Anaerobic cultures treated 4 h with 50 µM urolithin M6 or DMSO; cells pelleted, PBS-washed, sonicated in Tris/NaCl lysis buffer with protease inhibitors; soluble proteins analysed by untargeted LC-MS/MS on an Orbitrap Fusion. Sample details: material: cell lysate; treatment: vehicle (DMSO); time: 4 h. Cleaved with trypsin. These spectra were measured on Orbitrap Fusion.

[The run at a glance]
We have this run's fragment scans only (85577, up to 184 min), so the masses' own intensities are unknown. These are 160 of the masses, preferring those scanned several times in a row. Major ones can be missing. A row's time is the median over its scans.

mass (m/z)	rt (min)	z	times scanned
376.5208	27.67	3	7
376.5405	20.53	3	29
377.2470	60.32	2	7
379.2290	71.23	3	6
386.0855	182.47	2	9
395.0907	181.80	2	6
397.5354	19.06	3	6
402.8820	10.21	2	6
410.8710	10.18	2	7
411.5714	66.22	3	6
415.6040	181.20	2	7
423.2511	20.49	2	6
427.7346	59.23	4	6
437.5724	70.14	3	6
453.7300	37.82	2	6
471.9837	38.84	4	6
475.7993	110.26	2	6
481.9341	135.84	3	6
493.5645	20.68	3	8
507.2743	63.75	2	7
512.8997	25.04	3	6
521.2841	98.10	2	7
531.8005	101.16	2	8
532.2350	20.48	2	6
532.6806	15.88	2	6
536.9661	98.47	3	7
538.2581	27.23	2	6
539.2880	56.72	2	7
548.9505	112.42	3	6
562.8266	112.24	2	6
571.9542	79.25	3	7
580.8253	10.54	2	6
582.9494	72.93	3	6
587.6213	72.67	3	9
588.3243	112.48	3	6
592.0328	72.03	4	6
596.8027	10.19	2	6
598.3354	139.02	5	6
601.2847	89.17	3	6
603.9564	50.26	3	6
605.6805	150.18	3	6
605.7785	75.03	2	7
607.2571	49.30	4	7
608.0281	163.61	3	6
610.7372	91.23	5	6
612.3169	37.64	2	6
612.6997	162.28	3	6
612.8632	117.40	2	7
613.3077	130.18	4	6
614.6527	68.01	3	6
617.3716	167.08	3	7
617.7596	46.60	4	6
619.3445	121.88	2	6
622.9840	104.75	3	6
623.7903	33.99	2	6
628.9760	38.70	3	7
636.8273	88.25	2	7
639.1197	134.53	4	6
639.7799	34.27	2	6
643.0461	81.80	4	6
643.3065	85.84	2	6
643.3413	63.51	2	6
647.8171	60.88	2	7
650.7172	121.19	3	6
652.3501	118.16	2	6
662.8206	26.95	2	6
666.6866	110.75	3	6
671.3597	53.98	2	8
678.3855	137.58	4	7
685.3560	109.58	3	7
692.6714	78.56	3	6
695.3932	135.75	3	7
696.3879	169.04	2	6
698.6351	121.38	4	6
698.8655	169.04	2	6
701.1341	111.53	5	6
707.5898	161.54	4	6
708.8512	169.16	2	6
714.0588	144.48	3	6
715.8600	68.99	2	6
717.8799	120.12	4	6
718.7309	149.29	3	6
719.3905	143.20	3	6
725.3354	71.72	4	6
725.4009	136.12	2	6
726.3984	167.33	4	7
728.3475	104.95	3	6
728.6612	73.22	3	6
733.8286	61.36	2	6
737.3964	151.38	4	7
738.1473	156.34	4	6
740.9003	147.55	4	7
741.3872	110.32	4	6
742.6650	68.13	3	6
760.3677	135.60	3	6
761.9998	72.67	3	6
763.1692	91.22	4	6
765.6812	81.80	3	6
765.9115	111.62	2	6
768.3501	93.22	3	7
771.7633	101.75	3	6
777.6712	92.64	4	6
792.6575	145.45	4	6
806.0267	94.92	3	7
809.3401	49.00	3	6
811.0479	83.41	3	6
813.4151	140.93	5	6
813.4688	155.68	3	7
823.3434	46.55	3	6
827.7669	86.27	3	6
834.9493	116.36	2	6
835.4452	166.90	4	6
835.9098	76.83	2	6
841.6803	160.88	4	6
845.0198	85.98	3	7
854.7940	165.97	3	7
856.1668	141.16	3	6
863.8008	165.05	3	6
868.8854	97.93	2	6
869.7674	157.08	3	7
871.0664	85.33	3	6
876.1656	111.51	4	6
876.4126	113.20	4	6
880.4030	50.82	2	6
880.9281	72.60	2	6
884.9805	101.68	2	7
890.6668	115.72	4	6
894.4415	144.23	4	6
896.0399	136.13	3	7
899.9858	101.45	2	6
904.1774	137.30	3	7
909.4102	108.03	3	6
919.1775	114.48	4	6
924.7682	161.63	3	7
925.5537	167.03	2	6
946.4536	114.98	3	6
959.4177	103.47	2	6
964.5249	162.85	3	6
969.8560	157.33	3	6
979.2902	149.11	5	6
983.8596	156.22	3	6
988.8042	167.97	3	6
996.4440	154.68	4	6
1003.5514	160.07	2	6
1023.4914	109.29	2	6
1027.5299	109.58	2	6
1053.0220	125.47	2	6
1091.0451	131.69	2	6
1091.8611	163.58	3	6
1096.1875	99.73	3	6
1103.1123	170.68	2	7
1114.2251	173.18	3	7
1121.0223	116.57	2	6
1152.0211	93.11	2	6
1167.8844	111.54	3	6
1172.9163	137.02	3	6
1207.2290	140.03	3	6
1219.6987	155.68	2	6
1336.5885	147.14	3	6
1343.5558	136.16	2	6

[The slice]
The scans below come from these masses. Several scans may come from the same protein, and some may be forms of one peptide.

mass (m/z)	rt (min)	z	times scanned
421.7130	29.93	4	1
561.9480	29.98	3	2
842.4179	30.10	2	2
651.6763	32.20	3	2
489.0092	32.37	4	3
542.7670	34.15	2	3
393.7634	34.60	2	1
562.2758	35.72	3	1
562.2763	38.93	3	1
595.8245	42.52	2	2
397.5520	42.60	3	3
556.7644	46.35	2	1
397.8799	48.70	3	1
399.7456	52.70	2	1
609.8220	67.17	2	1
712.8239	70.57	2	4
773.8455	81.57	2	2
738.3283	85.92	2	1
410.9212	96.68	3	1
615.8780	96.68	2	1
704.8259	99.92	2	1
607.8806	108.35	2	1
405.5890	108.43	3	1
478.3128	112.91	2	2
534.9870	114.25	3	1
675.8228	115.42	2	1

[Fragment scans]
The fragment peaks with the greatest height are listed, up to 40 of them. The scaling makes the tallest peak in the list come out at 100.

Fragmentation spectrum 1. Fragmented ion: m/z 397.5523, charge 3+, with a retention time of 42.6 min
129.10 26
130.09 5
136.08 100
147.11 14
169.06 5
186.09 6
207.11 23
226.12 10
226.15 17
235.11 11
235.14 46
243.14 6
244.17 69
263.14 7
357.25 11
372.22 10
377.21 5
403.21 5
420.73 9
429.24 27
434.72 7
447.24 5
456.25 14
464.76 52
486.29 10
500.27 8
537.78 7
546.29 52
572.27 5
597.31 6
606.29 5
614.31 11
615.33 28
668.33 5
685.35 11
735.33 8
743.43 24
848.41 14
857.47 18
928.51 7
Peak identities: 147.11 = y1 +K, 244.17 = y2 +P, 357.25 = y3 +L, 486.29 = y4 +E, 615.33 = y5 +E, 743.43 = y6 +K, 372.22 = y6^2, 857.47 = y7 +N, 429.24 = y7^2, 928.51 = y8 +A, 464.76 = y8^2, 546.29 = y9^2 +Y, 263.14 = b2 +VY, 129.10 = y1-H2O, 130.09 = y1-NH3, 226.15 = y2-H2O, 420.73 = y7-NH3^2, 456.25 = y8-NH3^2, 537.78 = y9-NH3^2, 235.14 = a2, 186.09 = int. AN, 207.11 = int. YA-CO, 235.11 = int. YA, 243.14 = int. NK, 500.27 = int. KEEL, 136.08 = imm(Y)
Likeliest peptide: VYANKEELPK
Chance of being right: 99%
Other possibilities: none in contention
Protein: Small ribosomal subunit protein uS8 (rpsH, A0A3E2V8J0, Enterocloster citroniae)

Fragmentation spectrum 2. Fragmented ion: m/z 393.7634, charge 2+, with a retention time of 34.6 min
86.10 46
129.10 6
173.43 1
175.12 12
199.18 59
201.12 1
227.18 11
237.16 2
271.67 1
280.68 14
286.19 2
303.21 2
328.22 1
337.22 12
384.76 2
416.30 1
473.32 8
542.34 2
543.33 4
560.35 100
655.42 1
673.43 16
Peak identities: 175.12 = y1 +R, 303.21 = y2 +K, 416.30 = y3 +I, 473.32 = y4 +G, 237.16 = y4^2, 560.35 = y5 +S, 280.68 = y5^2, 673.43 = y6 +I, 337.22 = y6^2, 227.18 = b2 +II, 286.19 = y2-NH3, 542.34 = y5-H2O, 543.33 = y5-NH3, 271.67 = y5-H2O^2, 655.42 = y6-H2O, 328.22 = y6-H2O^2, 199.18 = a2, 384.76 = parent-H2O^2, 201.12 = int. IS, 86.10 = imm(L/I)
Likeliest peptide: IISGIKR
Chance of being right: 98%
Other possibilities: none in contention
Protein: Small ribosomal subunit protein uS8 (rpsH, A0A3E2V8J0, Enterocloster citroniae)

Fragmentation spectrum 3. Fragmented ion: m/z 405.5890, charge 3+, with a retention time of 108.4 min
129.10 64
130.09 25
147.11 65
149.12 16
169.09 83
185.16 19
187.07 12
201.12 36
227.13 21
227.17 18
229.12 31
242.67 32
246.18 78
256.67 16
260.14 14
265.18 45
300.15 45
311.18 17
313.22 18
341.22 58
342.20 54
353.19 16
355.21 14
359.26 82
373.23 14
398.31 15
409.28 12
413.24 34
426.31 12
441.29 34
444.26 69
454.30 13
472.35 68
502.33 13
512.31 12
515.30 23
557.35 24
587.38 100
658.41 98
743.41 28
Peak identities: 147.11 = y1 +K, 246.18 = y2 +V, 359.26 = y3 +L, 472.35 = y4 +I, 587.38 = y5 +D, 658.41 = y6 +A, 260.14 = b2 +MK, 373.23 = b3 +L, 444.26 = b4 +A, 557.35 = b5 +I, 743.41 = b7 +AD, 129.10 = y1-H2O, 130.09 = y1-NH3, 355.21 = b3-H2O, 187.07 = int. AD, 201.12 = int. DI-CO, 227.17 = int. IL, 229.12 = int. DI, 300.15 = int. IAD, 313.22 = int. KLA, 342.20 = int. DIL, 413.24 = int. IADI, 426.31 = int. KLAI
Likeliest peptide: MKLAIADILVK
Chance of being right: 99%
Other possibilities: none in contention
Protein: Small ribosomal subunit protein uS8 (rpsH, A0A3E2V8J0, Enterocloster citroniae)

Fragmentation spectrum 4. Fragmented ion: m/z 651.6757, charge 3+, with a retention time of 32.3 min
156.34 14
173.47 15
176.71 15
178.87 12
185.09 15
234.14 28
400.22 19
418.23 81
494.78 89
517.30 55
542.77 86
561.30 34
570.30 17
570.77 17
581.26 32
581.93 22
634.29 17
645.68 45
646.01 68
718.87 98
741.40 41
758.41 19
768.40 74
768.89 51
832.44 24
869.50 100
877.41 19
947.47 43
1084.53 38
Peak identities: 234.14 = y2 +SK, 418.23 = y4 +PS, 517.30 = y5 +V, 832.44 = y8 +TVD, 947.47 = y9 +D, 1084.53 = y10 +H, 542.77 = y10^2, 741.40 = b7, 869.50 = b8 +K, 561.30 = b10^2 +HD, 718.87 = b13^2 +TVD, 768.40 = b14^2 +V, 400.22 = y4-H2O, 494.78 = b9-H2O^2, 645.68 = parent-H2O^3, 646.01 = parent-NH3^3, 185.09 = int. PS
Likeliest peptide: IRNANTAKHDTVDVPSSK
Chance of being right: 90%
Other possibilities: none in contention
Protein: Small ribosomal subunit protein uS8 (rpsH, A0A3E2V8J0, Enterocloster citroniae)

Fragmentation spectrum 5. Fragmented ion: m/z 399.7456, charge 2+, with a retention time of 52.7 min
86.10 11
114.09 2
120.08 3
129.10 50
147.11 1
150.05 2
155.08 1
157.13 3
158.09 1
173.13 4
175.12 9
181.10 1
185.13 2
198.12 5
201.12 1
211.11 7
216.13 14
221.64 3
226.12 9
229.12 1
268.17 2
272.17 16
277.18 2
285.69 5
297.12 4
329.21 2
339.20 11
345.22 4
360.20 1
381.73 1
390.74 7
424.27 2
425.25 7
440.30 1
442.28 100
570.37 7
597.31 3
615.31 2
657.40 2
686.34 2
Peak identities: 175.12 = y1 +R, 345.22 = y3 +GL, 442.28 = y4 +P, 221.64 = y4^2, 570.37 = y5 +K, 285.69 = y5^2, 657.40 = y6 +S, 329.21 = y6^2, 229.12 = b2 +(+27.99)-IS, 158.09 = y1-NH3, 424.27 = y4-H2O, 425.25 = y4-NH3, 277.18 = y5-NH3^2, 211.11 = b2-H2O, 339.20 = b3-H2O, 114.09 = a1, 201.12 = a2, 390.74 = parent-H2O^2, 155.08 = int. PG, 198.12 = int. SK-H2O, 216.13 = int. SK, 268.17 = int. PGL, 86.10 = imm(L/I)
Likeliest peptide: (+27.99)-ISKPGLR
Chance of being right: 90%
Other possibilities: none in contention
Protein: Small ribosomal subunit protein uS8 (rpsH, A0A3E2V8J0, Enterocloster citroniae)

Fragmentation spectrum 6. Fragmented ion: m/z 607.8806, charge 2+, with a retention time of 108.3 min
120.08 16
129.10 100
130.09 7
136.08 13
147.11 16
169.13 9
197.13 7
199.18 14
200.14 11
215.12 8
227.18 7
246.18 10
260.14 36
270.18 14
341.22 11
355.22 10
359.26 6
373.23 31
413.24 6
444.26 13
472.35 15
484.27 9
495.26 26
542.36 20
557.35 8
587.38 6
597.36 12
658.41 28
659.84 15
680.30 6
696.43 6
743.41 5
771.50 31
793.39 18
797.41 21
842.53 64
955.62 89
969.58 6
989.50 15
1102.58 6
Same neutral mass as scan 3, at another charge and at about the same time. Shared peaks include scan 3's b5, b7, y1, y2, y3, y4, y5 and y6.
Peak identities: 147.11 = y1 +K, 246.18 = y2 +V, 359.26 = y3 +L, 472.35 = y4 +I, 587.38 = y5 +D, 658.41 = y6 +A, 771.50 = y7 +I, 842.53 = y8 +A, 955.62 = y9 +L, 542.36 = y10^2 +K, 260.14 = b2 +MK, 373.23 = b3 +L, 444.26 = b4 +A, 557.35 = b5 +I, 743.41 = b7 +AD, 969.58 = b9 +IL, 129.10 = y1-H2O, 130.09 = y1-NH3, 355.22 = b3-H2O, 199.18 = int. IL-CO, 227.18 = int. IL, 413.24 = int. IADI
Likeliest peptide: MKLAIADILVK
Chance of being right: 99%
Other possibilities: none in contention
Protein: Small ribosomal subunit protein uS8 (rpsH, A0A3E2V8J0, Enterocloster citroniae)

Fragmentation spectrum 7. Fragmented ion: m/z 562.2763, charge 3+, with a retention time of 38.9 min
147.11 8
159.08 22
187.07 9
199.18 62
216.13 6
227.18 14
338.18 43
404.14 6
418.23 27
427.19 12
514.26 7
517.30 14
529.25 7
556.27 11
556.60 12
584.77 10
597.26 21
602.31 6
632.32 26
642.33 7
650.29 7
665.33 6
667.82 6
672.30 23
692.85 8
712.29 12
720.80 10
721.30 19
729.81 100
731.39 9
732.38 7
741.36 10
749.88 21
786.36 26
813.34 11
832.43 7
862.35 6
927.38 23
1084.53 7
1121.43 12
Against scan 4, this peptide measures about 268.20 Da lighter. Shared peaks include that scan's y4, y5, y8 and y10. Moved by the same mass, divided by the ion's charge: that scan's b10^2 to 427.19 (b8^2 here), b13^2 to 584.77 (b11^2 here).
Peak identities: 147.11 = y1 +K, 418.23 = y4 +PSS, 517.30 = y5 +V, 632.32 = y6 +D, 731.39 = y7 +V, 832.43 = y8 +T, 1084.53 = y10 +HD, 642.33 = y12^2 +AK, 692.85 = y13^2 +T, 749.88 = y14^2 +N, 187.07 = b2 +N(+0.98)A, 427.19 = b8^2, 584.77 = b11^2 +TVD, 216.13 = y2-H2O, 741.36 = y14-NH3^2, 159.08 = a2, 556.27 = parent-H2O^3, 556.60 = parent-NH3^3
Likeliest peptide: N(+0.98)ANTAKHDTVDVPSSK
Chance of being right: 95%
Other possibilities: none in contention
Protein: Small ribosomal subunit protein uS8 (rpsH, A0A3E2V8J0, Enterocloster citroniae)

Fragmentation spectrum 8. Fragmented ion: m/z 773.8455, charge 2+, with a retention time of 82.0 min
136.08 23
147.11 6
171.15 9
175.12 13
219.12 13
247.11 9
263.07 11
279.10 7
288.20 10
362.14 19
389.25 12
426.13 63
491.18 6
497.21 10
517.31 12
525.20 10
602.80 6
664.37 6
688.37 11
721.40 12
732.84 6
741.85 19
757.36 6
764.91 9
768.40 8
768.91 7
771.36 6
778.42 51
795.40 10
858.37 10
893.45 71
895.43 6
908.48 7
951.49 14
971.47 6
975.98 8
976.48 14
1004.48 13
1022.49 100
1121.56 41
Peak identities: 175.12 = y1 +R, 288.20 = y2 +I, 389.25 = y3 +T, 517.31 = y4 +Q, 664.37 = y5 +F, 721.40 = y6 +G, 778.42 = y7 +G, 893.45 = y8 +D, 1022.49 = y9 +E, 1121.56 = y10 +V, 279.10 = b2 +YD, 426.13 = b3 +M(+15.99), 525.20 = b4 +V, 1004.48 = y9-H2O, 362.14 = b3-CH4SO, 497.21 = a4, 741.85 = parent-CH4SO^2, 219.12 = int. M(+15.99)V-CO, 247.11 = int. M(+15.99)V, 263.07 = int. DM(+15.99), 491.18 = int. DM(+15.99)VE, 136.08 = imm(Y)
Likeliest peptide: YDM(+15.99)VEDGGFQTIR
Chance of being right: 99%
Other possibilities: none in contention
Protein: a variant or close relative of Small ribosomal subunit protein uS8 (rpsH, A0A3E2V8J0, Enterocloster citroniae)

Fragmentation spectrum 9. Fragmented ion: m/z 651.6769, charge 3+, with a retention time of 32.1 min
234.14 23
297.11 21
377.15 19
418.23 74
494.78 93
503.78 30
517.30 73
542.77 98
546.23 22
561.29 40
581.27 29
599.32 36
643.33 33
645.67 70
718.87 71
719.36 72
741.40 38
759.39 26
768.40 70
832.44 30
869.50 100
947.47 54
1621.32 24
The same precursor as scan 4 and at about the same time. Shared peaks include scan 4's b13^2, b14^2, y2, y4, y5, y8, y9 and y10^2.
Peak identities: 234.14 = y2 +SK, 418.23 = y4 +PS, 517.30 = y5 +V, 832.44 = y8 +TVD, 947.47 = y9 +D, 542.77 = y10^2 +H, 741.40 = b7, 869.50 = b8 +K, 503.78 = b9^2 +H, 561.29 = b10^2 +D, 718.87 = b13^2 +TVD, 768.40 = b14^2 +V, 494.78 = b9-H2O^2, 759.39 = b14-H2O^2, 645.67 = parent-H2O^3
Likeliest peptide: IRNANTAKHDTVDVPSSK
Chance of being right: 90%
Other possibilities: none in contention
Protein: Small ribosomal subunit protein uS8 (rpsH, A0A3E2V8J0, Enterocloster citroniae)

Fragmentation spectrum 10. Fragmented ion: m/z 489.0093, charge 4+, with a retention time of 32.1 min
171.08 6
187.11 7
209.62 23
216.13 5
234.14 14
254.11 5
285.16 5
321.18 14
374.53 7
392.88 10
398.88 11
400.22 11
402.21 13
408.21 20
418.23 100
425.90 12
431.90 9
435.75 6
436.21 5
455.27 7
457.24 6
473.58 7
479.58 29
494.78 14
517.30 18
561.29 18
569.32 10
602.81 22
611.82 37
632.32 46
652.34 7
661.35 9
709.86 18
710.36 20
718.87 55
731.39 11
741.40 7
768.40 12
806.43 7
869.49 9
Same neutral mass as scan 9, at another charge and at about the same time. Shared peaks include scan 9's b7, b8, b10^2, b13^2, b14^2, y2, y4 and y5.
Peak identities: 234.14 = y2 +SK, 321.18 = y3 +S, 418.23 = y4 +P, 209.62 = y4^2, 517.30 = y5 +V, 632.32 = y6 +D, 731.39 = y7 +V, 455.27 = b4, 569.32 = b5 +N, 285.16 = b5^2, 741.40 = b7 +TA, 869.49 = b8 +K, 561.29 = b10^2 +HD, 374.53 = b10^3, 611.82 = b11^2 +T, 408.21 = b11^3, 661.35 = b12^2 +V, 718.87 = b13^2 +D, 479.58 = b13^3, 768.40 = b14^2 +V, 216.13 = y2-H2O, 400.22 = y4-H2O, 494.78 = b9-H2O^2, 602.81 = b11-H2O^2, 709.86 = b13-H2O^2, 710.36 = b13-NH3^2
Likeliest peptide: IRNANTAKHDTVDVPSSK
Chance of being right: 99%
Other possibilities: none in contention
Protein: Small ribosomal subunit protein uS8 (rpsH, A0A3E2V8J0, Enterocloster citroniae)

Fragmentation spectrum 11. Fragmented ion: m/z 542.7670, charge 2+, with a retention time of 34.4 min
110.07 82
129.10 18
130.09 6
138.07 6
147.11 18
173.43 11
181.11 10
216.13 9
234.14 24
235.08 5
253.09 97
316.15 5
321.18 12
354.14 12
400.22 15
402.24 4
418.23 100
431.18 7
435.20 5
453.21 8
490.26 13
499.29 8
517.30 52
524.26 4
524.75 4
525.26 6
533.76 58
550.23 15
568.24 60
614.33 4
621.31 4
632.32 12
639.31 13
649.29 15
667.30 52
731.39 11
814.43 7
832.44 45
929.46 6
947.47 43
Compared with scan 4, the neutral mass is about 868.49 Da lighter. The peaks in common include that scan's y2, y4, y5, y8 and y9.
Peak identities: 147.11 = y1 +K, 234.14 = y2 +S, 321.18 = y3 +S, 418.23 = y4 +P, 517.30 = y5 +V, 632.32 = y6 +D, 731.39 = y7 +V, 832.44 = y8 +T, 947.47 = y9 +D, 253.09 = b2 +HD, 354.14 = b3 +T, 453.21 = b4 +V, 568.24 = b5 +D, 667.30 = b6 +V, 129.10 = y1-H2O, 130.09 = y1-NH3, 216.13 = y2-H2O, 400.22 = y4-H2O, 499.29 = y5-H2O, 814.43 = y8-H2O, 929.46 = y9-H2O, 235.08 = b2-H2O, 435.20 = b4-H2O, 550.23 = b5-H2O, 649.29 = b6-H2O, 639.31 = a6, 533.76 = parent-H2O^2, 316.15 = int. DTV, 431.18 = int. DTVD, 110.07 = imm(H)
Likeliest peptide: HDTVDVPSSK
Chance of being right: 99%
Other possibilities: none in contention
Protein: Small ribosomal subunit protein uS8 (rpsH, A0A3E2V8J0, Enterocloster citroniae)

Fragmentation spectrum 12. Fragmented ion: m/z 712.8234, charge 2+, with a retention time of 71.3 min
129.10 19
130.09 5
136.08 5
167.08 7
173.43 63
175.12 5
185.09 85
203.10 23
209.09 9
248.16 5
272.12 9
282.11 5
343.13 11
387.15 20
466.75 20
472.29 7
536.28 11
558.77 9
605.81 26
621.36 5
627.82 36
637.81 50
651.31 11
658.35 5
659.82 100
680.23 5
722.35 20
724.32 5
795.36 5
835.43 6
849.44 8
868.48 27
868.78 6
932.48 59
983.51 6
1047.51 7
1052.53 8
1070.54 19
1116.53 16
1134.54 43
Peak identities: 175.12 = y1 +R, 536.28 = y4 +M(+15.99)LT, 651.31 = y5 +D, 722.35 = y6 +A, 835.43 = y7 +I, 932.48 = y8 +P, 466.75 = y8^2, 1047.51 = y9 +D, 1134.54 = y10 +S, 472.29 = y4-CH4SO, 658.35 = y6-CH4SO, 1070.54 = y10-CH4SO, 1116.53 = y10-H2O, 558.77 = y10-H2O^2
Likeliest peptide: (+42.01)-TM(+15.99)SDPIADM(+15.99)LTR
Chance of being right: 99%
Other possibilities: none in contention
Protein: Small ribosomal subunit protein uS8 (rpsH, A0A3E2V8J0, Enterocloster citroniae)

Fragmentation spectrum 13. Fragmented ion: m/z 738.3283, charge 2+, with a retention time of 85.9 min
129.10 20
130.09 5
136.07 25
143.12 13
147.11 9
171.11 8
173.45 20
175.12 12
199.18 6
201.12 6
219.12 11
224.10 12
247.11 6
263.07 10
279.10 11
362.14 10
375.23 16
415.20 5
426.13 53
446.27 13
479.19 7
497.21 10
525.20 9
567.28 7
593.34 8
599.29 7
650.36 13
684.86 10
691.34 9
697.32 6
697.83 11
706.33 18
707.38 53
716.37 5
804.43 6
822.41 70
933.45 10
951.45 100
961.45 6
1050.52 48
Peak identities: 175.12 = y1 +R, 375.23 = y3 +SI, 446.27 = y4 +A, 593.34 = y5 +F, 650.36 = y6 +G, 707.38 = y7 +G, 822.41 = y8 +D, 951.45 = y9 +E, 1050.52 = y10 +V, 599.29 = y11^2 +M(+15.99), 279.10 = b2 +YD, 426.13 = b3 +M(+15.99), 525.20 = b4 +V, 933.45 = y9-H2O, 567.28 = y11-CH4SO^2, 362.14 = b3-CH4SO, 497.21 = a4, 201.12 = int. SI, 219.12 = int. M(+15.99)V-CO, 247.11 = int. M(+15.99)V, 263.07 = int. DM(+15.99), 136.07 = imm(Y)
Likeliest peptide: YDM(+15.99)VEDGGFASIR
Chance of being right: 99%
Other possibilities: none in contention
Protein: Small ribosomal subunit protein uS8 (rpsH, A0A3E2V8J0, Enterocloster citroniae)

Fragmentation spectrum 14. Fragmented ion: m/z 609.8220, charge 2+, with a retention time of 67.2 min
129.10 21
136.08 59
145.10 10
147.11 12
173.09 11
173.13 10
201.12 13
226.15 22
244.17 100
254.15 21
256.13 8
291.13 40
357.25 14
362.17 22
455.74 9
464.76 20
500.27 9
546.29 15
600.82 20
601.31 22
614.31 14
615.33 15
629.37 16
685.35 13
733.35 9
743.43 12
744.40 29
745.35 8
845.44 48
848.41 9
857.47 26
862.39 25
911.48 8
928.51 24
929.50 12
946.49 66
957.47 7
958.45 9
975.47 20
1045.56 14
Against scan 1, the neutral mass is about 27.99 Da heavier. Recurring here: scan 1's y2, y3, y5, y6, y7, y8, y8^2 and y9^2. Moved by the same mass: that scan's b2 to 291.13.
Peak identities: 147.11 = y1 +K, 244.17 = y2 +P, 357.25 = y3 +L, 615.33 = y5 +EE, 743.43 = y6 +K, 857.47 = y7 +N, 928.51 = y8 +A, 464.76 = y8^2, 546.29 = y9^2 +Y, 291.13 = b2 +(+27.99)-VY, 362.17 = b3 +A, 733.35 = b6 +NKE, 862.39 = b7 +E, 975.47 = b8 +L, 129.10 = y1-H2O, 226.15 = y2-H2O, 911.48 = y8-NH3, 957.47 = b8-H2O, 958.45 = b8-NH3, 600.82 = parent-H2O^2, 601.31 = parent-NH3^2, 500.27 = int. KEEL, 136.08 = imm(Y)
Likeliest peptide: (+27.99)-VYANKEELPK
Chance of being right: 80%
Other possibilities: none of these, probability 20%
Protein: Small ribosomal subunit protein uS8 (rpsH, A0A3E2V8J0, Enterocloster citroniae), if the peptide is right

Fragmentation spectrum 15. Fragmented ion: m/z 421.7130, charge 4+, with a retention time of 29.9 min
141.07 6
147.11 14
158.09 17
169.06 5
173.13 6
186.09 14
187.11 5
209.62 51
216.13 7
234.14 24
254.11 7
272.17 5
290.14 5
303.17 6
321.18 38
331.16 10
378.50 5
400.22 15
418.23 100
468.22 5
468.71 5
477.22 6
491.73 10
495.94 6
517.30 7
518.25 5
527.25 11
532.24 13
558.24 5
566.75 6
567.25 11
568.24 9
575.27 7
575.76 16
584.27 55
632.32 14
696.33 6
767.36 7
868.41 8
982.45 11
Compared with scan 7, the neutral mass is about 0.98 Da lighter. Shared peaks include that scan's y1, y4, y5 and y6. Moved by the same mass, divided by the ion's charge: that scan's b2 to 186.09, b11^2 to 584.27.
Peak identities: 147.11 = y1 +K, 234.14 = y2 +S, 321.18 = y3 +S, 418.23 = y4 +P, 209.62 = y4^2, 517.30 = y5 +V, 632.32 = y6 +D, 186.09 = b2 +NA, 477.22 = b9^2, 584.27 = b11^2 +VD, 216.13 = y2-H2O, 303.17 = y3-H2O, 400.22 = y4-H2O, 169.06 = b2-NH3, 468.22 = b9-H2O^2, 468.71 = b9-NH3^2, 518.25 = b10-NH3^2, 575.27 = b11-H2O^2, 575.76 = b11-NH3^2, 158.09 = a2
Likeliest peptide: NANTAKHDTVDVPSSK
Chance of being right: 99%
Other possibilities: none in contention
Protein: Small ribosomal subunit protein uS8 (rpsH, A0A3E2V8J0, Enterocloster citroniae)

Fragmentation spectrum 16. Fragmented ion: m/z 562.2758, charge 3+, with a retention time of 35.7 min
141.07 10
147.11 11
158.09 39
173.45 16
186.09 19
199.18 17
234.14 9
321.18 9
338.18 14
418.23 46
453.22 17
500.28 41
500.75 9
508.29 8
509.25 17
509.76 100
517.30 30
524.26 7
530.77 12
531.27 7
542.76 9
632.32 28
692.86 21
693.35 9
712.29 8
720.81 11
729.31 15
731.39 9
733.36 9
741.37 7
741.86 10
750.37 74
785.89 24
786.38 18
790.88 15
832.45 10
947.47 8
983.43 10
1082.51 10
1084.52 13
The same precursor as scan 7, but 3 min earlier. A modification may sit on another residue here, which would move the fragments between the two sites. Shared peaks include scan 7's y1, y4, y5, y6, y7, y10 and y13^2.
Peak identities: 147.11 = y1 +K, 234.14 = y2 +S, 321.18 = y3 +S, 418.23 = y4 +P, 517.30 = y5 +V, 632.32 = y6 +D, 731.39 = y7 +V, 947.47 = y9 +DT, 1084.52 = y10 +H, 542.76 = y10^2, 692.86 = y13^2 +TAK, 750.37 = y14^2 +N(+0.98), 785.89 = y15^2 +A, 524.26 = y15^3, 186.09 = b2 +NA, 741.37 = y14-H2O^2, 741.86 = y14-NH3^2, 158.09 = a2
Likeliest peptide: NAN(+0.98)TAKHDTVDVPSSK
Chance of being right: 95%
Other possibilities: none in contention
Protein: Small ribosomal subunit protein uS8 (rpsH, A0A3E2V8J0, Enterocloster citroniae)

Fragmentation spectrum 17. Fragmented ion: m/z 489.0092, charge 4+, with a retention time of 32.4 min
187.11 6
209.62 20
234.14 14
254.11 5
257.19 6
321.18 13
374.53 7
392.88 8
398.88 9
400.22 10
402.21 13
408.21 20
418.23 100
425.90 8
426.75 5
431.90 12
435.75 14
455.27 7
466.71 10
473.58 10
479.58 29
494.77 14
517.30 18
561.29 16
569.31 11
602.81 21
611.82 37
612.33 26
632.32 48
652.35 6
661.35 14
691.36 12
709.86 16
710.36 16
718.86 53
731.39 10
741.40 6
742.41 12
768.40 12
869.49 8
Same precursor as scan 10 and at about the same time. The peaks in common include that scan's b14^2, y2, y3, y4, y4^2, y5, y6 and y7.
Peak identities: 234.14 = y2 +SK, 321.18 = y3 +S, 418.23 = y4 +P, 209.62 = y4^2, 517.30 = y5 +V, 632.32 = y6 +D, 731.39 = y7 +V, 455.27 = b4, 569.31 = b5 +N, 741.40 = b7 +TA, 869.49 = b8 +K, 561.29 = b10^2 +HD, 374.53 = b10^3, 611.82 = b11^2 +T, 408.21 = b11^3, 661.35 = b12^2 +V, 718.86 = b13^2 +D, 479.58 = b13^3, 768.40 = b14^2 +V, 400.22 = y4-H2O, 652.35 = b6-H2O, 494.77 = b9-H2O^2, 602.81 = b11-H2O^2, 709.86 = b13-H2O^2, 710.36 = b13-NH3^2
Likeliest peptide: IRNANTAKHDTVDVPSSK
Chance of being right: 99%
Other possibilities: none in contention
Protein: Small ribosomal subunit protein uS8 (rpsH, A0A3E2V8J0, Enterocloster citroniae)

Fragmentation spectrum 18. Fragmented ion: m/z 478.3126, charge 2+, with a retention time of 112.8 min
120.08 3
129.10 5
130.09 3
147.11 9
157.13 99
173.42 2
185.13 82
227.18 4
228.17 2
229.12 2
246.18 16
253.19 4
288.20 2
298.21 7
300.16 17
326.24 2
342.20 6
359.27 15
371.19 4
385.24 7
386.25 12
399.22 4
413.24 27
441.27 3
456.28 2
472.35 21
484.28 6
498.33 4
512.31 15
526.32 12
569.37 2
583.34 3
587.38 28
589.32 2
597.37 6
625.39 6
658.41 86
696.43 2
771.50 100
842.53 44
Compared with scan 3, the neutral mass is about 259.13 Da lighter. Shared peaks include scan 3's y1, y2, y3, y4, y5 and y6. Moved by the same mass: that scan's b4 to 185.13 (b2 here), b5 to 298.21 (b3 here), b7 to 484.28 (b5 here).
Peak identities: 147.11 = y1 +K, 246.18 = y2 +V, 359.27 = y3 +L, 472.35 = y4 +I, 587.38 = y5 +D, 658.41 = y6 +A, 771.50 = y7 +I, 386.25 = y7^2, 842.53 = y8 +A, 185.13 = b2 +LA, 298.21 = b3 +I, 484.28 = b5 +AD, 597.37 = b6 +I, 129.10 = y1-H2O, 130.09 = y1-NH3, 228.17 = y2-H2O, 569.37 = y5-H2O, 157.13 = a2, 456.28 = a5, 227.18 = int. IL, 229.12 = int. DI, 300.16 = int. IAD, 326.24 = int. ILV, 342.20 = int. DIL, 371.19 = int. AIAD, 413.24 = int. IADI, 441.27 = int. DILV
Likeliest peptide: LAIADILVK
Chance of being right: 99%
Other possibilities: none in contention
Protein: Small ribosomal subunit protein uS8 (rpsH, A0A3E2V8J0, Enterocloster citroniae)

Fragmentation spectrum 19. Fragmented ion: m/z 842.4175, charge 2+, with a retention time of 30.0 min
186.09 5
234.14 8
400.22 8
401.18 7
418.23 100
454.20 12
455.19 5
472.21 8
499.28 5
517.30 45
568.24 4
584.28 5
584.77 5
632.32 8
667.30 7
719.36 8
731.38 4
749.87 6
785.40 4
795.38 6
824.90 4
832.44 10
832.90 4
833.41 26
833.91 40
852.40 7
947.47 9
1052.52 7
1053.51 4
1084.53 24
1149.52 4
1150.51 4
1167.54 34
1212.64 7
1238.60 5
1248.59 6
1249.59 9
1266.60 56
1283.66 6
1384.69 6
The same neutral mass as scan 15, in a different charge state and at about the same time. Shared peaks include that scan's b2, b11^2, y2, y4, y5 and y6.
Peak identities: 234.14 = y2 +SK, 418.23 = y4 +PS, 517.30 = y5 +V, 632.32 = y6 +D, 731.38 = y7 +V, 832.44 = y8 +T, 947.47 = y9 +D, 1084.53 = y10 +H, 1212.64 = y11 +K, 1283.66 = y12 +A, 1384.69 = y13 +T, 749.87 = y14^2 +N, 785.40 = y15^2 +A, 186.09 = b2 +NA, 401.18 = b4 +NT, 472.21 = b5 +A, 852.40 = b8 +KHD, 1052.52 = b10 +TV, 1167.54 = b11 +D, 584.28 = b11^2, 1266.60 = b12 +V, 400.22 = y4-H2O, 499.28 = y5-H2O, 454.20 = b5-H2O, 455.19 = b5-NH3, 719.36 = b7-H2O, 1149.52 = b11-H2O, 1150.51 = b11-NH3, 1248.59 = b12-H2O, 1249.59 = b12-NH3, 833.41 = parent-H2O^2, 833.91 = parent-NH3^2
Likeliest peptide: NANTAKHDTVDVPSSK
Chance of being right: 99%
Other possibilities: none in contention
Protein: Small ribosomal subunit protein uS8 (rpsH, A0A3E2V8J0, Enterocloster citroniae)

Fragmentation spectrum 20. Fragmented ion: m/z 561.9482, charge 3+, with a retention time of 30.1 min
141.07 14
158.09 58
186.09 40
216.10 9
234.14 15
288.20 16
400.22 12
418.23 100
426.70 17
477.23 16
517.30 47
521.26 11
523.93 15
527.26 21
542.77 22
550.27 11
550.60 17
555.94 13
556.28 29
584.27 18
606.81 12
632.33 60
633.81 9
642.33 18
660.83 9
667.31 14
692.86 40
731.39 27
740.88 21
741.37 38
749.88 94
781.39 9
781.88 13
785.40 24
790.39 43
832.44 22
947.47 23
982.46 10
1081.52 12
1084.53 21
Same neutral mass as scan 15, in a different charge state and at about the same time. Shared peaks include that scan's b2, b9^2, b11^2, y2, y4, y5 and y6.
Peak identities: 234.14 = y2 +SK, 418.23 = y4 +PS, 517.30 = y5 +V, 632.33 = y6 +D, 731.39 = y7 +V, 832.44 = y8 +T, 947.47 = y9 +D, 1084.53 = y10 +H, 542.77 = y10^2, 606.81 = y11^2 +K, 642.33 = y12^2 +A, 692.86 = y13^2 +T, 749.88 = y14^2 +N, 785.40 = y15^2 +A, 523.93 = y15^3, 186.09 = b2 +NA, 426.70 = b8^2, 477.23 = b9^2 +T, 584.27 = b11^2 +VD, 633.81 = b12^2 +V, 400.22 = y4-H2O, 740.88 = y14-H2O^2, 741.37 = y14-NH3^2, 158.09 = a2, 555.94 = parent-H2O^3, 556.28 = parent-NH3^3, 216.10 = int. NT
Likeliest peptide: NANTAKHDTVDVPSSK
Chance of being right: 99%
Other possibilities: none in contention
Protein: Small ribosomal subunit protein uS8 (rpsH, A0A3E2V8J0, Enterocloster citroniae)

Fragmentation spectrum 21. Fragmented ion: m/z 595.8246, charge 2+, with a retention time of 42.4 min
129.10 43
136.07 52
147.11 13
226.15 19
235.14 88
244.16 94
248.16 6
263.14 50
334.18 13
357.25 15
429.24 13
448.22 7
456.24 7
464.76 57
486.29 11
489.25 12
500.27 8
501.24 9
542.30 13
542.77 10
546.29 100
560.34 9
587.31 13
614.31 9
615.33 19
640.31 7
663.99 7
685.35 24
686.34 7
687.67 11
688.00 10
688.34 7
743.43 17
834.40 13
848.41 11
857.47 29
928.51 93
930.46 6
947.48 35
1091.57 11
Same neutral mass as scan 1, at another charge and at about the same time. Shared peaks include that scan's y4, y5, y6, y7, y7^2, y8, y8^2 and y9^2.
Peak identities: 147.11 = y1 +K, 244.16 = y2 +P, 357.25 = y3 +L, 486.29 = y4 +E, 615.33 = y5 +E, 743.43 = y6 +K, 857.47 = y7 +N, 429.24 = y7^2, 928.51 = y8 +A, 464.76 = y8^2, 1091.57 = y9 +Y, 546.29 = y9^2, 263.14 = b2 +VY, 334.18 = b3 +A, 448.22 = b4 +N, 834.40 = b7 +KEE, 947.48 = b8 +L, 129.10 = y1-H2O, 226.15 = y2-H2O, 456.24 = y8-NH3^2, 930.46 = b8-NH3, 235.14 = a2, 587.31 = parent-NH3^2, 500.27 = int. KEEL, 136.07 = imm(Y)
Likeliest peptide: VYANKEELPK
Chance of being right: 99%
Other possibilities: none in contention
Protein: Small ribosomal subunit protein uS8 (rpsH, A0A3E2V8J0, Enterocloster citroniae)

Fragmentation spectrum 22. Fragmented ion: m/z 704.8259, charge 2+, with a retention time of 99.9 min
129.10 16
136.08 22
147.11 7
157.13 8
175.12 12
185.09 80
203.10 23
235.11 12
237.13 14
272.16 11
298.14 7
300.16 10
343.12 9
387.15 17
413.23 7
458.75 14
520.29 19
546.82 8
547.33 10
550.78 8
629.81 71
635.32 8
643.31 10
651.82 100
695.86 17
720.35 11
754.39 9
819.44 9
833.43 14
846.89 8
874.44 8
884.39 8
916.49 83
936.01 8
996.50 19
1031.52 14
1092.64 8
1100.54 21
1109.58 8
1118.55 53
Against scan 12, the neutral mass is about 15.99 Da lighter. Recurring here: scan 12's y1. Moved by the same mass, divided by the ion's charge: that scan's y4 to 520.29, y5 to 635.32, y7 to 819.44, y8 to 916.49, y8^2 to 458.75.
Peak identities: 175.12 = y1 +R, 520.29 = y4 +MLT, 635.32 = y5 +D, 819.44 = y7 +IA, 916.49 = y8 +P, 458.75 = y8^2, 1031.52 = y9 +D, 1118.55 = y10 +S, 1100.54 = y10-H2O, 550.78 = y10-H2O^2, 300.16 = int. IAD
Likeliest peptide: (+42.01)-TM(+15.99)SDPIADMLTR
Chance of being right: 99%
Other possibilities: none in contention
Protein: Small ribosomal subunit protein uS8 (rpsH, A0A3E2V8J0, Enterocloster citroniae)

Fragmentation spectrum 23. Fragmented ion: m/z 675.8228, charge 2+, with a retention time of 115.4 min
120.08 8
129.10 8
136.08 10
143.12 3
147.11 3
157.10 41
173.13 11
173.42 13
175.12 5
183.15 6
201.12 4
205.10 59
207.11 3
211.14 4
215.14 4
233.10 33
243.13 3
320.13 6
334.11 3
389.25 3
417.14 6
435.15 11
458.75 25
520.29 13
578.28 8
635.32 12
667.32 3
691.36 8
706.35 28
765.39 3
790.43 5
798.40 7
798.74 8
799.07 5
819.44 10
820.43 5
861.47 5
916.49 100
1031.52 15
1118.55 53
Relative to scan 22, the neutral mass is about 58.01 Da lighter. The peaks in common include scan 22's y1, y4, y5, y7, y8, y8^2, y9 and y10.
Peak identities: 175.12 = y1 +R, 389.25 = y3 +LT, 520.29 = y4 +M, 635.32 = y5 +D, 706.35 = y6 +A, 819.44 = y7 +I, 916.49 = y8 +P, 458.75 = y8^2, 1031.52 = y9 +D, 1118.55 = y10 +S, 233.10 = b2 +TM, 320.13 = b3 +S, 435.15 = b4 +D, 417.14 = b4-H2O, 205.10 = a2, 183.15 = int. PI-CO, 211.14 = int. PI, 215.14 = int. LT, 334.11 = int. MSD
Likeliest peptide: TMSDPIADMLTR
Chance of being right: 99%
Other possibilities: none in contention
Protein: Small ribosomal subunit protein uS8 (rpsH, A0A3E2V8J0, Enterocloster citroniae)

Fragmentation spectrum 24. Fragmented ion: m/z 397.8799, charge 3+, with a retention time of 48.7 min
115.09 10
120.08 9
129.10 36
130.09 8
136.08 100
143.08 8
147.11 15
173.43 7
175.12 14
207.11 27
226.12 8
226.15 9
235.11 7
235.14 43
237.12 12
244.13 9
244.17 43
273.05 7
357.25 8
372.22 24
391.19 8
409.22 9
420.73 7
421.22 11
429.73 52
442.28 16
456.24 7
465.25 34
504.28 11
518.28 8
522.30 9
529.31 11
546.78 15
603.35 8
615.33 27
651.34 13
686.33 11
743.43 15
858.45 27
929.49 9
Compared with scan 1, the neutral mass is about 0.98 Da heavier. Shared peaks include that scan's y1, y2, y3, y6 and y6^2. Shifted by that mass, divided by the ion's charge: scan 1's y7 to 858.45, y7^2 to 429.73, y8 to 929.49, y8^2 to 465.25, y9^2 to 546.78.
Peak identities: 147.11 = y1 +K, 244.17 = y2 +P, 357.25 = y3 +L, 743.43 = y6 +KEE, 372.22 = y6^2, 858.45 = y7 +N(+0.98), 429.73 = y7^2, 929.49 = y8 +A, 465.25 = y8^2, 546.78 = y9^2 +Y, 129.10 = y1-H2O, 130.09 = y1-NH3, 226.15 = y2-H2O, 420.73 = y7-H2O^2, 456.24 = y8-H2O^2, 235.14 = a2, 207.11 = int. YA-CO, 235.11 = int. YA, 244.13 = int. N(+0.98)K, 136.08 = imm(Y)
Likeliest peptide: VYAN(+0.98)KEELPK
Chance of being right: 99%
Other possibilities: none in contention
Protein: Small ribosomal subunit protein uS8 (rpsH, A0A3E2V8J0, Enterocloster citroniae)

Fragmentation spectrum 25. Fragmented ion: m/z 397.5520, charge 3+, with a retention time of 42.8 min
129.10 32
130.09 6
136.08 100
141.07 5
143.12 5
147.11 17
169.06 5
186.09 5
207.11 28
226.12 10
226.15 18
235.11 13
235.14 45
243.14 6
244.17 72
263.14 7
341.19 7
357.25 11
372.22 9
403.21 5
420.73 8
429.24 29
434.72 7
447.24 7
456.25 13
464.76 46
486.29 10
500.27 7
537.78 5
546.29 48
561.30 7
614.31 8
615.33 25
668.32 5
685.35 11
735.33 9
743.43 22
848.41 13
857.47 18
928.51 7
Same neutral mass as scan 21, in a different charge state and at about the same time. Recurring here: that scan's y4, y5, y6, y7, y7^2, y8, y8^2 and y9^2.
Peak identities: 147.11 = y1 +K, 244.17 = y2 +P, 357.25 = y3 +L, 486.29 = y4 +E, 615.33 = y5 +E, 743.43 = y6 +K, 372.22 = y6^2, 857.47 = y7 +N, 429.24 = y7^2, 928.51 = y8 +A, 464.76 = y8^2, 546.29 = y9^2 +Y, 263.14 = b2 +VY, 129.10 = y1-H2O, 130.09 = y1-NH3, 226.15 = y2-H2O, 420.73 = y7-NH3^2, 456.25 = y8-NH3^2, 537.78 = y9-NH3^2, 235.14 = a2, 186.09 = int. AN, 207.11 = int. YA-CO, 235.11 = int. YA, 243.14 = int. NK, 500.27 = int. KEEL, 136.08 = imm(Y)
Likeliest peptide: VYANKEELPK
Chance of being right: 99%
Other possibilities: none in contention
Protein: Small ribosomal subunit protein uS8 (rpsH, A0A3E2V8J0, Enterocloster citroniae)

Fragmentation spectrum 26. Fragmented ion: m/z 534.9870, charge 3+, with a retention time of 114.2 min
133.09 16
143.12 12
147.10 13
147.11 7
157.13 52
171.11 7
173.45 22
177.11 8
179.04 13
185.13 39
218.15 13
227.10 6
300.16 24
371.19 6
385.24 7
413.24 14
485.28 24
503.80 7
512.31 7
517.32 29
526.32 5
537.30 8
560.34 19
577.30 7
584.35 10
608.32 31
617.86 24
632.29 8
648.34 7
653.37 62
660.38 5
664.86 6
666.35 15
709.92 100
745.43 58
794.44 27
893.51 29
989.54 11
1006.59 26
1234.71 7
Against scan 18, the neutral mass is about 647.33 Da heavier. Recurring here: scan 18's b2 and y1. Moved by the same mass, divided by the ion's charge: scan 18's y2 to 893.51 (y8 here), y3 to 1006.59 (y9 here), y5 to 1234.71 (y11 here), y7^2 to 709.92 (y13^2 here).
Peak identities: 147.11 = y1 +K, 218.15 = y2 +A, 537.30 = y5 +GYV, 666.35 = y6 +E, 794.44 = y7 +K, 893.51 = y8 +V, 1006.59 = y9 +L, 503.80 = y9^2, 560.34 = y10^2 +I, 1234.71 = y11 +D, 617.86 = y11^2, 653.37 = y12^2 +A, 709.92 = y13^2 +I, 745.43 = y14^2 +A, 185.13 = b2 +LA, 648.34 = y6-H2O, 157.13 = a2, 143.12 = int. VA-CO, 171.11 = int. VA, 300.16 = int. IAD, 371.19 = int. AIAD, 413.24 = int. IADI
Likeliest peptide: LAIADILVKEGYVAK
Chance of being right: 99%
Other possibilities: none in contention
Protein: Small ribosomal subunit protein uS8 (rpsH, A0A3E2V8J0, Enterocloster citroniae)

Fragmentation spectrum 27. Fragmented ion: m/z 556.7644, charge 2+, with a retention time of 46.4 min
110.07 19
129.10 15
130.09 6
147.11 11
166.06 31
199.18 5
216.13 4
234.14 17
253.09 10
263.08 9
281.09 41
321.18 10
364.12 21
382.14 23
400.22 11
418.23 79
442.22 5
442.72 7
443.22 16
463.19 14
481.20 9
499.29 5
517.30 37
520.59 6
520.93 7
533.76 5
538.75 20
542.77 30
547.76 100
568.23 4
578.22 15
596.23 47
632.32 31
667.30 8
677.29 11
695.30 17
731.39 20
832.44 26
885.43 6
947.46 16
Compared with scan 11, this peptide measures about 27.99 Da heavier. Shared peaks include that scan's y2, y3, y4, y5, y6, y7, y8 and y9. Shifted by that mass: scan 11's b2 to 281.09, b3 to 382.14, b4 to 481.20, b5 to 596.23, b6 to 695.30.
Peak identities: 147.11 = y1 +K, 234.14 = y2 +S, 321.18 = y3 +S, 418.23 = y4 +P, 517.30 = y5 +V, 632.32 = y6 +D, 731.39 = y7 +V, 832.44 = y8 +T, 947.46 = y9 +D, 166.06 = b1 +(+27.99)-H, 281.09 = b2 +D, 382.14 = b3 +T, 481.20 = b4 +V, 596.23 = b5 +D, 695.30 = b6 +V, 129.10 = y1-H2O, 130.09 = y1-NH3, 216.13 = y2-H2O, 400.22 = y4-H2O, 499.29 = y5-H2O, 263.08 = b2-H2O, 364.12 = b3-H2O, 463.19 = b4-H2O, 578.22 = b5-H2O, 677.29 = b6-H2O, 253.09 = a2, 568.23 = a5, 667.30 = a6, 547.76 = parent-H2O^2, 110.07 = imm(H)
Likeliest peptide: (+27.99)-HDTVDVPSSK
Chance of being right: 90%
Other possibilities: none in contention
Protein: Small ribosomal subunit protein uS8 (rpsH, A0A3E2V8J0, Enterocloster citroniae)

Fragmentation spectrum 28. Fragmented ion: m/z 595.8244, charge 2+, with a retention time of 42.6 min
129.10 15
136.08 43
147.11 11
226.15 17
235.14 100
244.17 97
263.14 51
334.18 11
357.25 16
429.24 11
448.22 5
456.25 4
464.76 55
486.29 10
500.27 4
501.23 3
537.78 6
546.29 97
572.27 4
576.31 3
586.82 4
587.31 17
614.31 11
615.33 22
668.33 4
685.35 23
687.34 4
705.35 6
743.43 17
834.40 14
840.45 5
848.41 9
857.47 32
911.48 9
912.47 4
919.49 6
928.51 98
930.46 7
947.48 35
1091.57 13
Same neutral mass as scan 25, in a different charge state and at about the same time. The peaks in common include that scan's y4, y5, y6, y7, y7^2, y8, y8^2 and y9^2.
Peak identities: 147.11 = y1 +K, 244.17 = y2 +P, 357.25 = y3 +L, 486.29 = y4 +E, 615.33 = y5 +E, 743.43 = y6 +K, 857.47 = y7 +N, 429.24 = y7^2, 928.51 = y8 +A, 464.76 = y8^2, 1091.57 = y9 +Y, 546.29 = y9^2, 263.14 = b2 +VY, 334.18 = b3 +A, 448.22 = b4 +N, 576.31 = b5 +K, 705.35 = b6 +E, 834.40 = b7 +E, 947.48 = b8 +L, 129.10 = y1-H2O, 226.15 = y2-H2O, 840.45 = y7-NH3, 911.48 = y8-NH3, 456.25 = y8-NH3^2, 537.78 = y9-NH3^2, 687.34 = b6-H2O, 930.46 = b8-NH3, 235.14 = a2, 919.49 = a8, 586.82 = parent-H2O^2, 587.31 = parent-NH3^2, 500.27 = int. KEEL, 136.08 = imm(Y)
Likeliest peptide: VYANKEELPK
Chance of being right: 99%
Other possibilities: none in contention
Protein: Small ribosomal subunit protein uS8 (rpsH, A0A3E2V8J0, Enterocloster citroniae)

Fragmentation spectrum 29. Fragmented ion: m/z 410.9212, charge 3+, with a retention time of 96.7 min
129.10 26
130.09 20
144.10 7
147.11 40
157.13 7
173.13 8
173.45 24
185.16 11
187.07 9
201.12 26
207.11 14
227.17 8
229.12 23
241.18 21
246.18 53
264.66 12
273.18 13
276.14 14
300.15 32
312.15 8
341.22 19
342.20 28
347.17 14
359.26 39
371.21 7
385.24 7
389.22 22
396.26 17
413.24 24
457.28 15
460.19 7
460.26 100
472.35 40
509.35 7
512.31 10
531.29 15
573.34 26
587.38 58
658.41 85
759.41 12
Compared with scan 6, this peptide measures about 16.00 Da heavier. Shared peaks include that scan's y1, y2, y3, y4, y5 and y6. Shifted by that mass: that scan's b2 to 276.14, b3 to 389.22, b4 to 460.26, b5 to 573.34, b7 to 759.41.
Peak identities: 147.11 = y1 +K, 246.18 = y2 +V, 359.26 = y3 +L, 472.35 = y4 +I, 587.38 = y5 +D, 658.41 = y6 +A, 276.14 = b2 +M(+15.99)K, 389.22 = b3 +L, 460.26 = b4 +A, 573.34 = b5 +I, 759.41 = b7 +AD, 129.10 = y1-H2O, 130.09 = y1-NH3, 371.21 = b3-H2O, 396.26 = b4-CH4SO, 509.35 = b5-CH4SO, 187.07 = int. AD, 201.12 = int. DI-CO, 227.17 = int. IL, 229.12 = int. DI, 300.15 = int. IAD, 342.20 = int. DIL, 413.24 = int. IADI
Likeliest peptide: M(+15.99)KLAIADILVK
Chance of being right: 99%
Other possibilities: none in contention
Protein: Small ribosomal subunit protein uS8 (rpsH, A0A3E2V8J0, Enterocloster citroniae)

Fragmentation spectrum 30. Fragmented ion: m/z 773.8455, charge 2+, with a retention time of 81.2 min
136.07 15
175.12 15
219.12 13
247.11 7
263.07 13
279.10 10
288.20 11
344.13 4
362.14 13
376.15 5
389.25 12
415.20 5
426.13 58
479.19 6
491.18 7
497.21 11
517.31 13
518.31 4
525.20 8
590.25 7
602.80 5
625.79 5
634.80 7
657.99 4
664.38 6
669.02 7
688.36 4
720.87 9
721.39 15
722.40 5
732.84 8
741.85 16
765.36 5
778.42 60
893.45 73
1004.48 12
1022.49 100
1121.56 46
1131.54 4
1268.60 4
The same precursor as scan 8. The peaks in common include scan 8's y2, y3, y4, y5, y7, y8, y9 and y10.
Peak identities: 175.12 = y1 +R, 288.20 = y2 +I, 389.25 = y3 +T, 517.31 = y4 +Q, 664.38 = y5 +F, 778.42 = y7 +GG, 893.45 = y8 +D, 1022.49 = y9 +E, 1121.56 = y10 +V, 1268.60 = y11 +M(+15.99), 634.80 = y11^2, 279.10 = b2 +YD, 426.13 = b3 +M(+15.99), 525.20 = b4 +V, 1004.48 = y9-H2O, 602.80 = y11-CH4SO^2, 625.79 = y11-H2O^2, 362.14 = b3-CH4SO, 590.25 = b5-CH4SO, 497.21 = a4, 741.85 = parent-CH4SO^2, 219.12 = int. M(+15.99)V-CO, 247.11 = int. M(+15.99)V, 263.07 = int. DM(+15.99), 376.15 = int. M(+15.99)VE, 491.18 = int. DM(+15.99)VE, 136.07 = imm(Y)
Likeliest peptide: YDM(+15.99)VEDGGFQTIR
Chance of being right: 99%
Other possibilities: none in contention
Protein: a variant or close relative of Small ribosomal subunit protein uS8 (rpsH, A0A3E2V8J0, Enterocloster citroniae)

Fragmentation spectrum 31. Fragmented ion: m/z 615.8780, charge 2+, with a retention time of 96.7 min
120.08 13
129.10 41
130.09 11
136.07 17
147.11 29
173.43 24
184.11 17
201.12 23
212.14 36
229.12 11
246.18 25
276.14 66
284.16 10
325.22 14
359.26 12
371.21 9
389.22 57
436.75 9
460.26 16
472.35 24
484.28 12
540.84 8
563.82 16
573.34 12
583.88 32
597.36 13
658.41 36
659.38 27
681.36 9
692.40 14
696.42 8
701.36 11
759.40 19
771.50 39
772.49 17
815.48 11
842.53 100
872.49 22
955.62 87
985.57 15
The same neutral mass as scan 29, at another charge and at about the same time. The peaks in common include scan 29's b4, b5, b7, y1, y2, y3, y4 and y6.
Peak identities: 147.11 = y1 +K, 246.18 = y2 +V, 359.26 = y3 +L, 472.35 = y4 +I, 658.41 = y6 +AD, 771.50 = y7 +I, 842.53 = y8 +A, 955.62 = y9 +L, 276.14 = b2 +M(+15.99)K, 389.22 = b3 +L, 460.26 = b4 +A, 573.34 = b5 +I, 759.40 = b7 +AD, 872.49 = b8 +I, 436.75 = b8^2, 985.57 = b9 +L, 129.10 = y1-H2O, 130.09 = y1-NH3, 212.14 = b2-CH4SO, 325.22 = b3-CH4SO, 583.88 = parent-CH4SO^2, 201.12 = int. DI-CO, 229.12 = int. DI
Likeliest peptide: M(+15.99)KLAIADILVK
Chance of being right: 99%
Other possibilities: none in contention
Protein: Small ribosomal subunit protein uS8 (rpsH, A0A3E2V8J0, Enterocloster citroniae)

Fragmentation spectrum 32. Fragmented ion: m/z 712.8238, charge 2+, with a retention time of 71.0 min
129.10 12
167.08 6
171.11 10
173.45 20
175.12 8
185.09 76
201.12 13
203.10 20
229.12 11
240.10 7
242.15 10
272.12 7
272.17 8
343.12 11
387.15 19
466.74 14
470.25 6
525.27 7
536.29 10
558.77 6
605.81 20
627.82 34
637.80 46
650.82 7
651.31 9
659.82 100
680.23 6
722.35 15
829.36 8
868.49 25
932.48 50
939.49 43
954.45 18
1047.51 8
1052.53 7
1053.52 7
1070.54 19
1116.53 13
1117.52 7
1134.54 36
The same precursor as scan 12 and at about the same time. Shared peaks include scan 12's y1, y4, y5, y6, y8, y8^2, y9 and y10.
Peak identities: 175.12 = y1 +R, 536.29 = y4 +M(+15.99)LT, 651.31 = y5 +D, 722.35 = y6 +A, 932.48 = y8 +PI, 466.74 = y8^2, 1047.51 = y9 +D, 1134.54 = y10 +S, 868.49 = y8-CH4SO, 1070.54 = y10-CH4SO, 1116.53 = y10-H2O, 1117.52 = y10-NH3, 558.77 = y10-H2O^2
Likeliest peptide: (+42.01)-TM(+15.99)SDPIADM(+15.99)LTR
Chance of being right: 99%
Other possibilities: none in contention
Protein: Small ribosomal subunit protein uS8 (rpsH, A0A3E2V8J0, Enterocloster citroniae)

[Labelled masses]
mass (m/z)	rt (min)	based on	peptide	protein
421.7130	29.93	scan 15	NANTAKHDTVDVPSSK	rpsH
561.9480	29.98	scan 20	NANTAKHDTVDVPSSK	rpsH
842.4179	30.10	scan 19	NANTAKHDTVDVPSSK	rpsH
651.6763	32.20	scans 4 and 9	IRNANTAKHDTVDVPSSK	rpsH
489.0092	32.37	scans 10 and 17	IRNANTAKHDTVDVPSSK	rpsH
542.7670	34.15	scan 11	HDTVDVPSSK	rpsH
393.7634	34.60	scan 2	IISGIKR	rpsH
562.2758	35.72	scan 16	NAN(+0.98)TAKHDTVDVPSSK	rpsH
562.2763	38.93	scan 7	N(+0.98)ANTAKHDTVDVPSSK	rpsH
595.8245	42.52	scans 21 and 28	VYANKEELPK	rpsH
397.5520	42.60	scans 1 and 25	VYANKEELPK	rpsH
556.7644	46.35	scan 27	(+27.99)-HDTVDVPSSK	rpsH
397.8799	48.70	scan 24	VYAN(+0.98)KEELPK	rpsH
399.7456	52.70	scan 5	(+27.99)-ISKPGLR	rpsH
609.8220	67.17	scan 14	(+27.99)-VYANKEELPK (uncertain)	rpsH, if the peptide is right
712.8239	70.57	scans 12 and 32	(+42.01)-TM(+15.99)SDPIADM(+15.99)LTR	rpsH
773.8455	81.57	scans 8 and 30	YDM(+15.99)VEDGGFQTIR	a variant or close relative of rpsH
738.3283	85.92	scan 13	YDM(+15.99)VEDGGFASIR	rpsH
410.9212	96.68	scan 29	M(+15.99)KLAIADILVK	rpsH
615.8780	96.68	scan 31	M(+15.99)KLAIADILVK	rpsH
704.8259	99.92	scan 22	(+42.01)-TM(+15.99)SDPIADMLTR	rpsH
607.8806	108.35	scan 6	MKLAIADILVK	rpsH
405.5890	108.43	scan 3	MKLAIADILVK	rpsH
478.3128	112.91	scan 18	LAIADILVK	rpsH
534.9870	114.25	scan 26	LAIADILVKEGYVAK	rpsH
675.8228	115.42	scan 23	TMSDPIADMLTR	rpsH

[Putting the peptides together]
- Scans 1, 2, 3, 4, 5, 6, 7, 8, 9, 10, 11, 12, 13, 15, 16, 17, 18, 19, 20, 21, 22, 23, 24, 25, 26, 27, 28, 29, 30, 31 and 32: 12 peptides of Small ribosomal subunit protein uS8 (rpsH, A0A3E2V8J0, Enterocloster citroniae) or of its close relatives. Scan 14 may belong here too.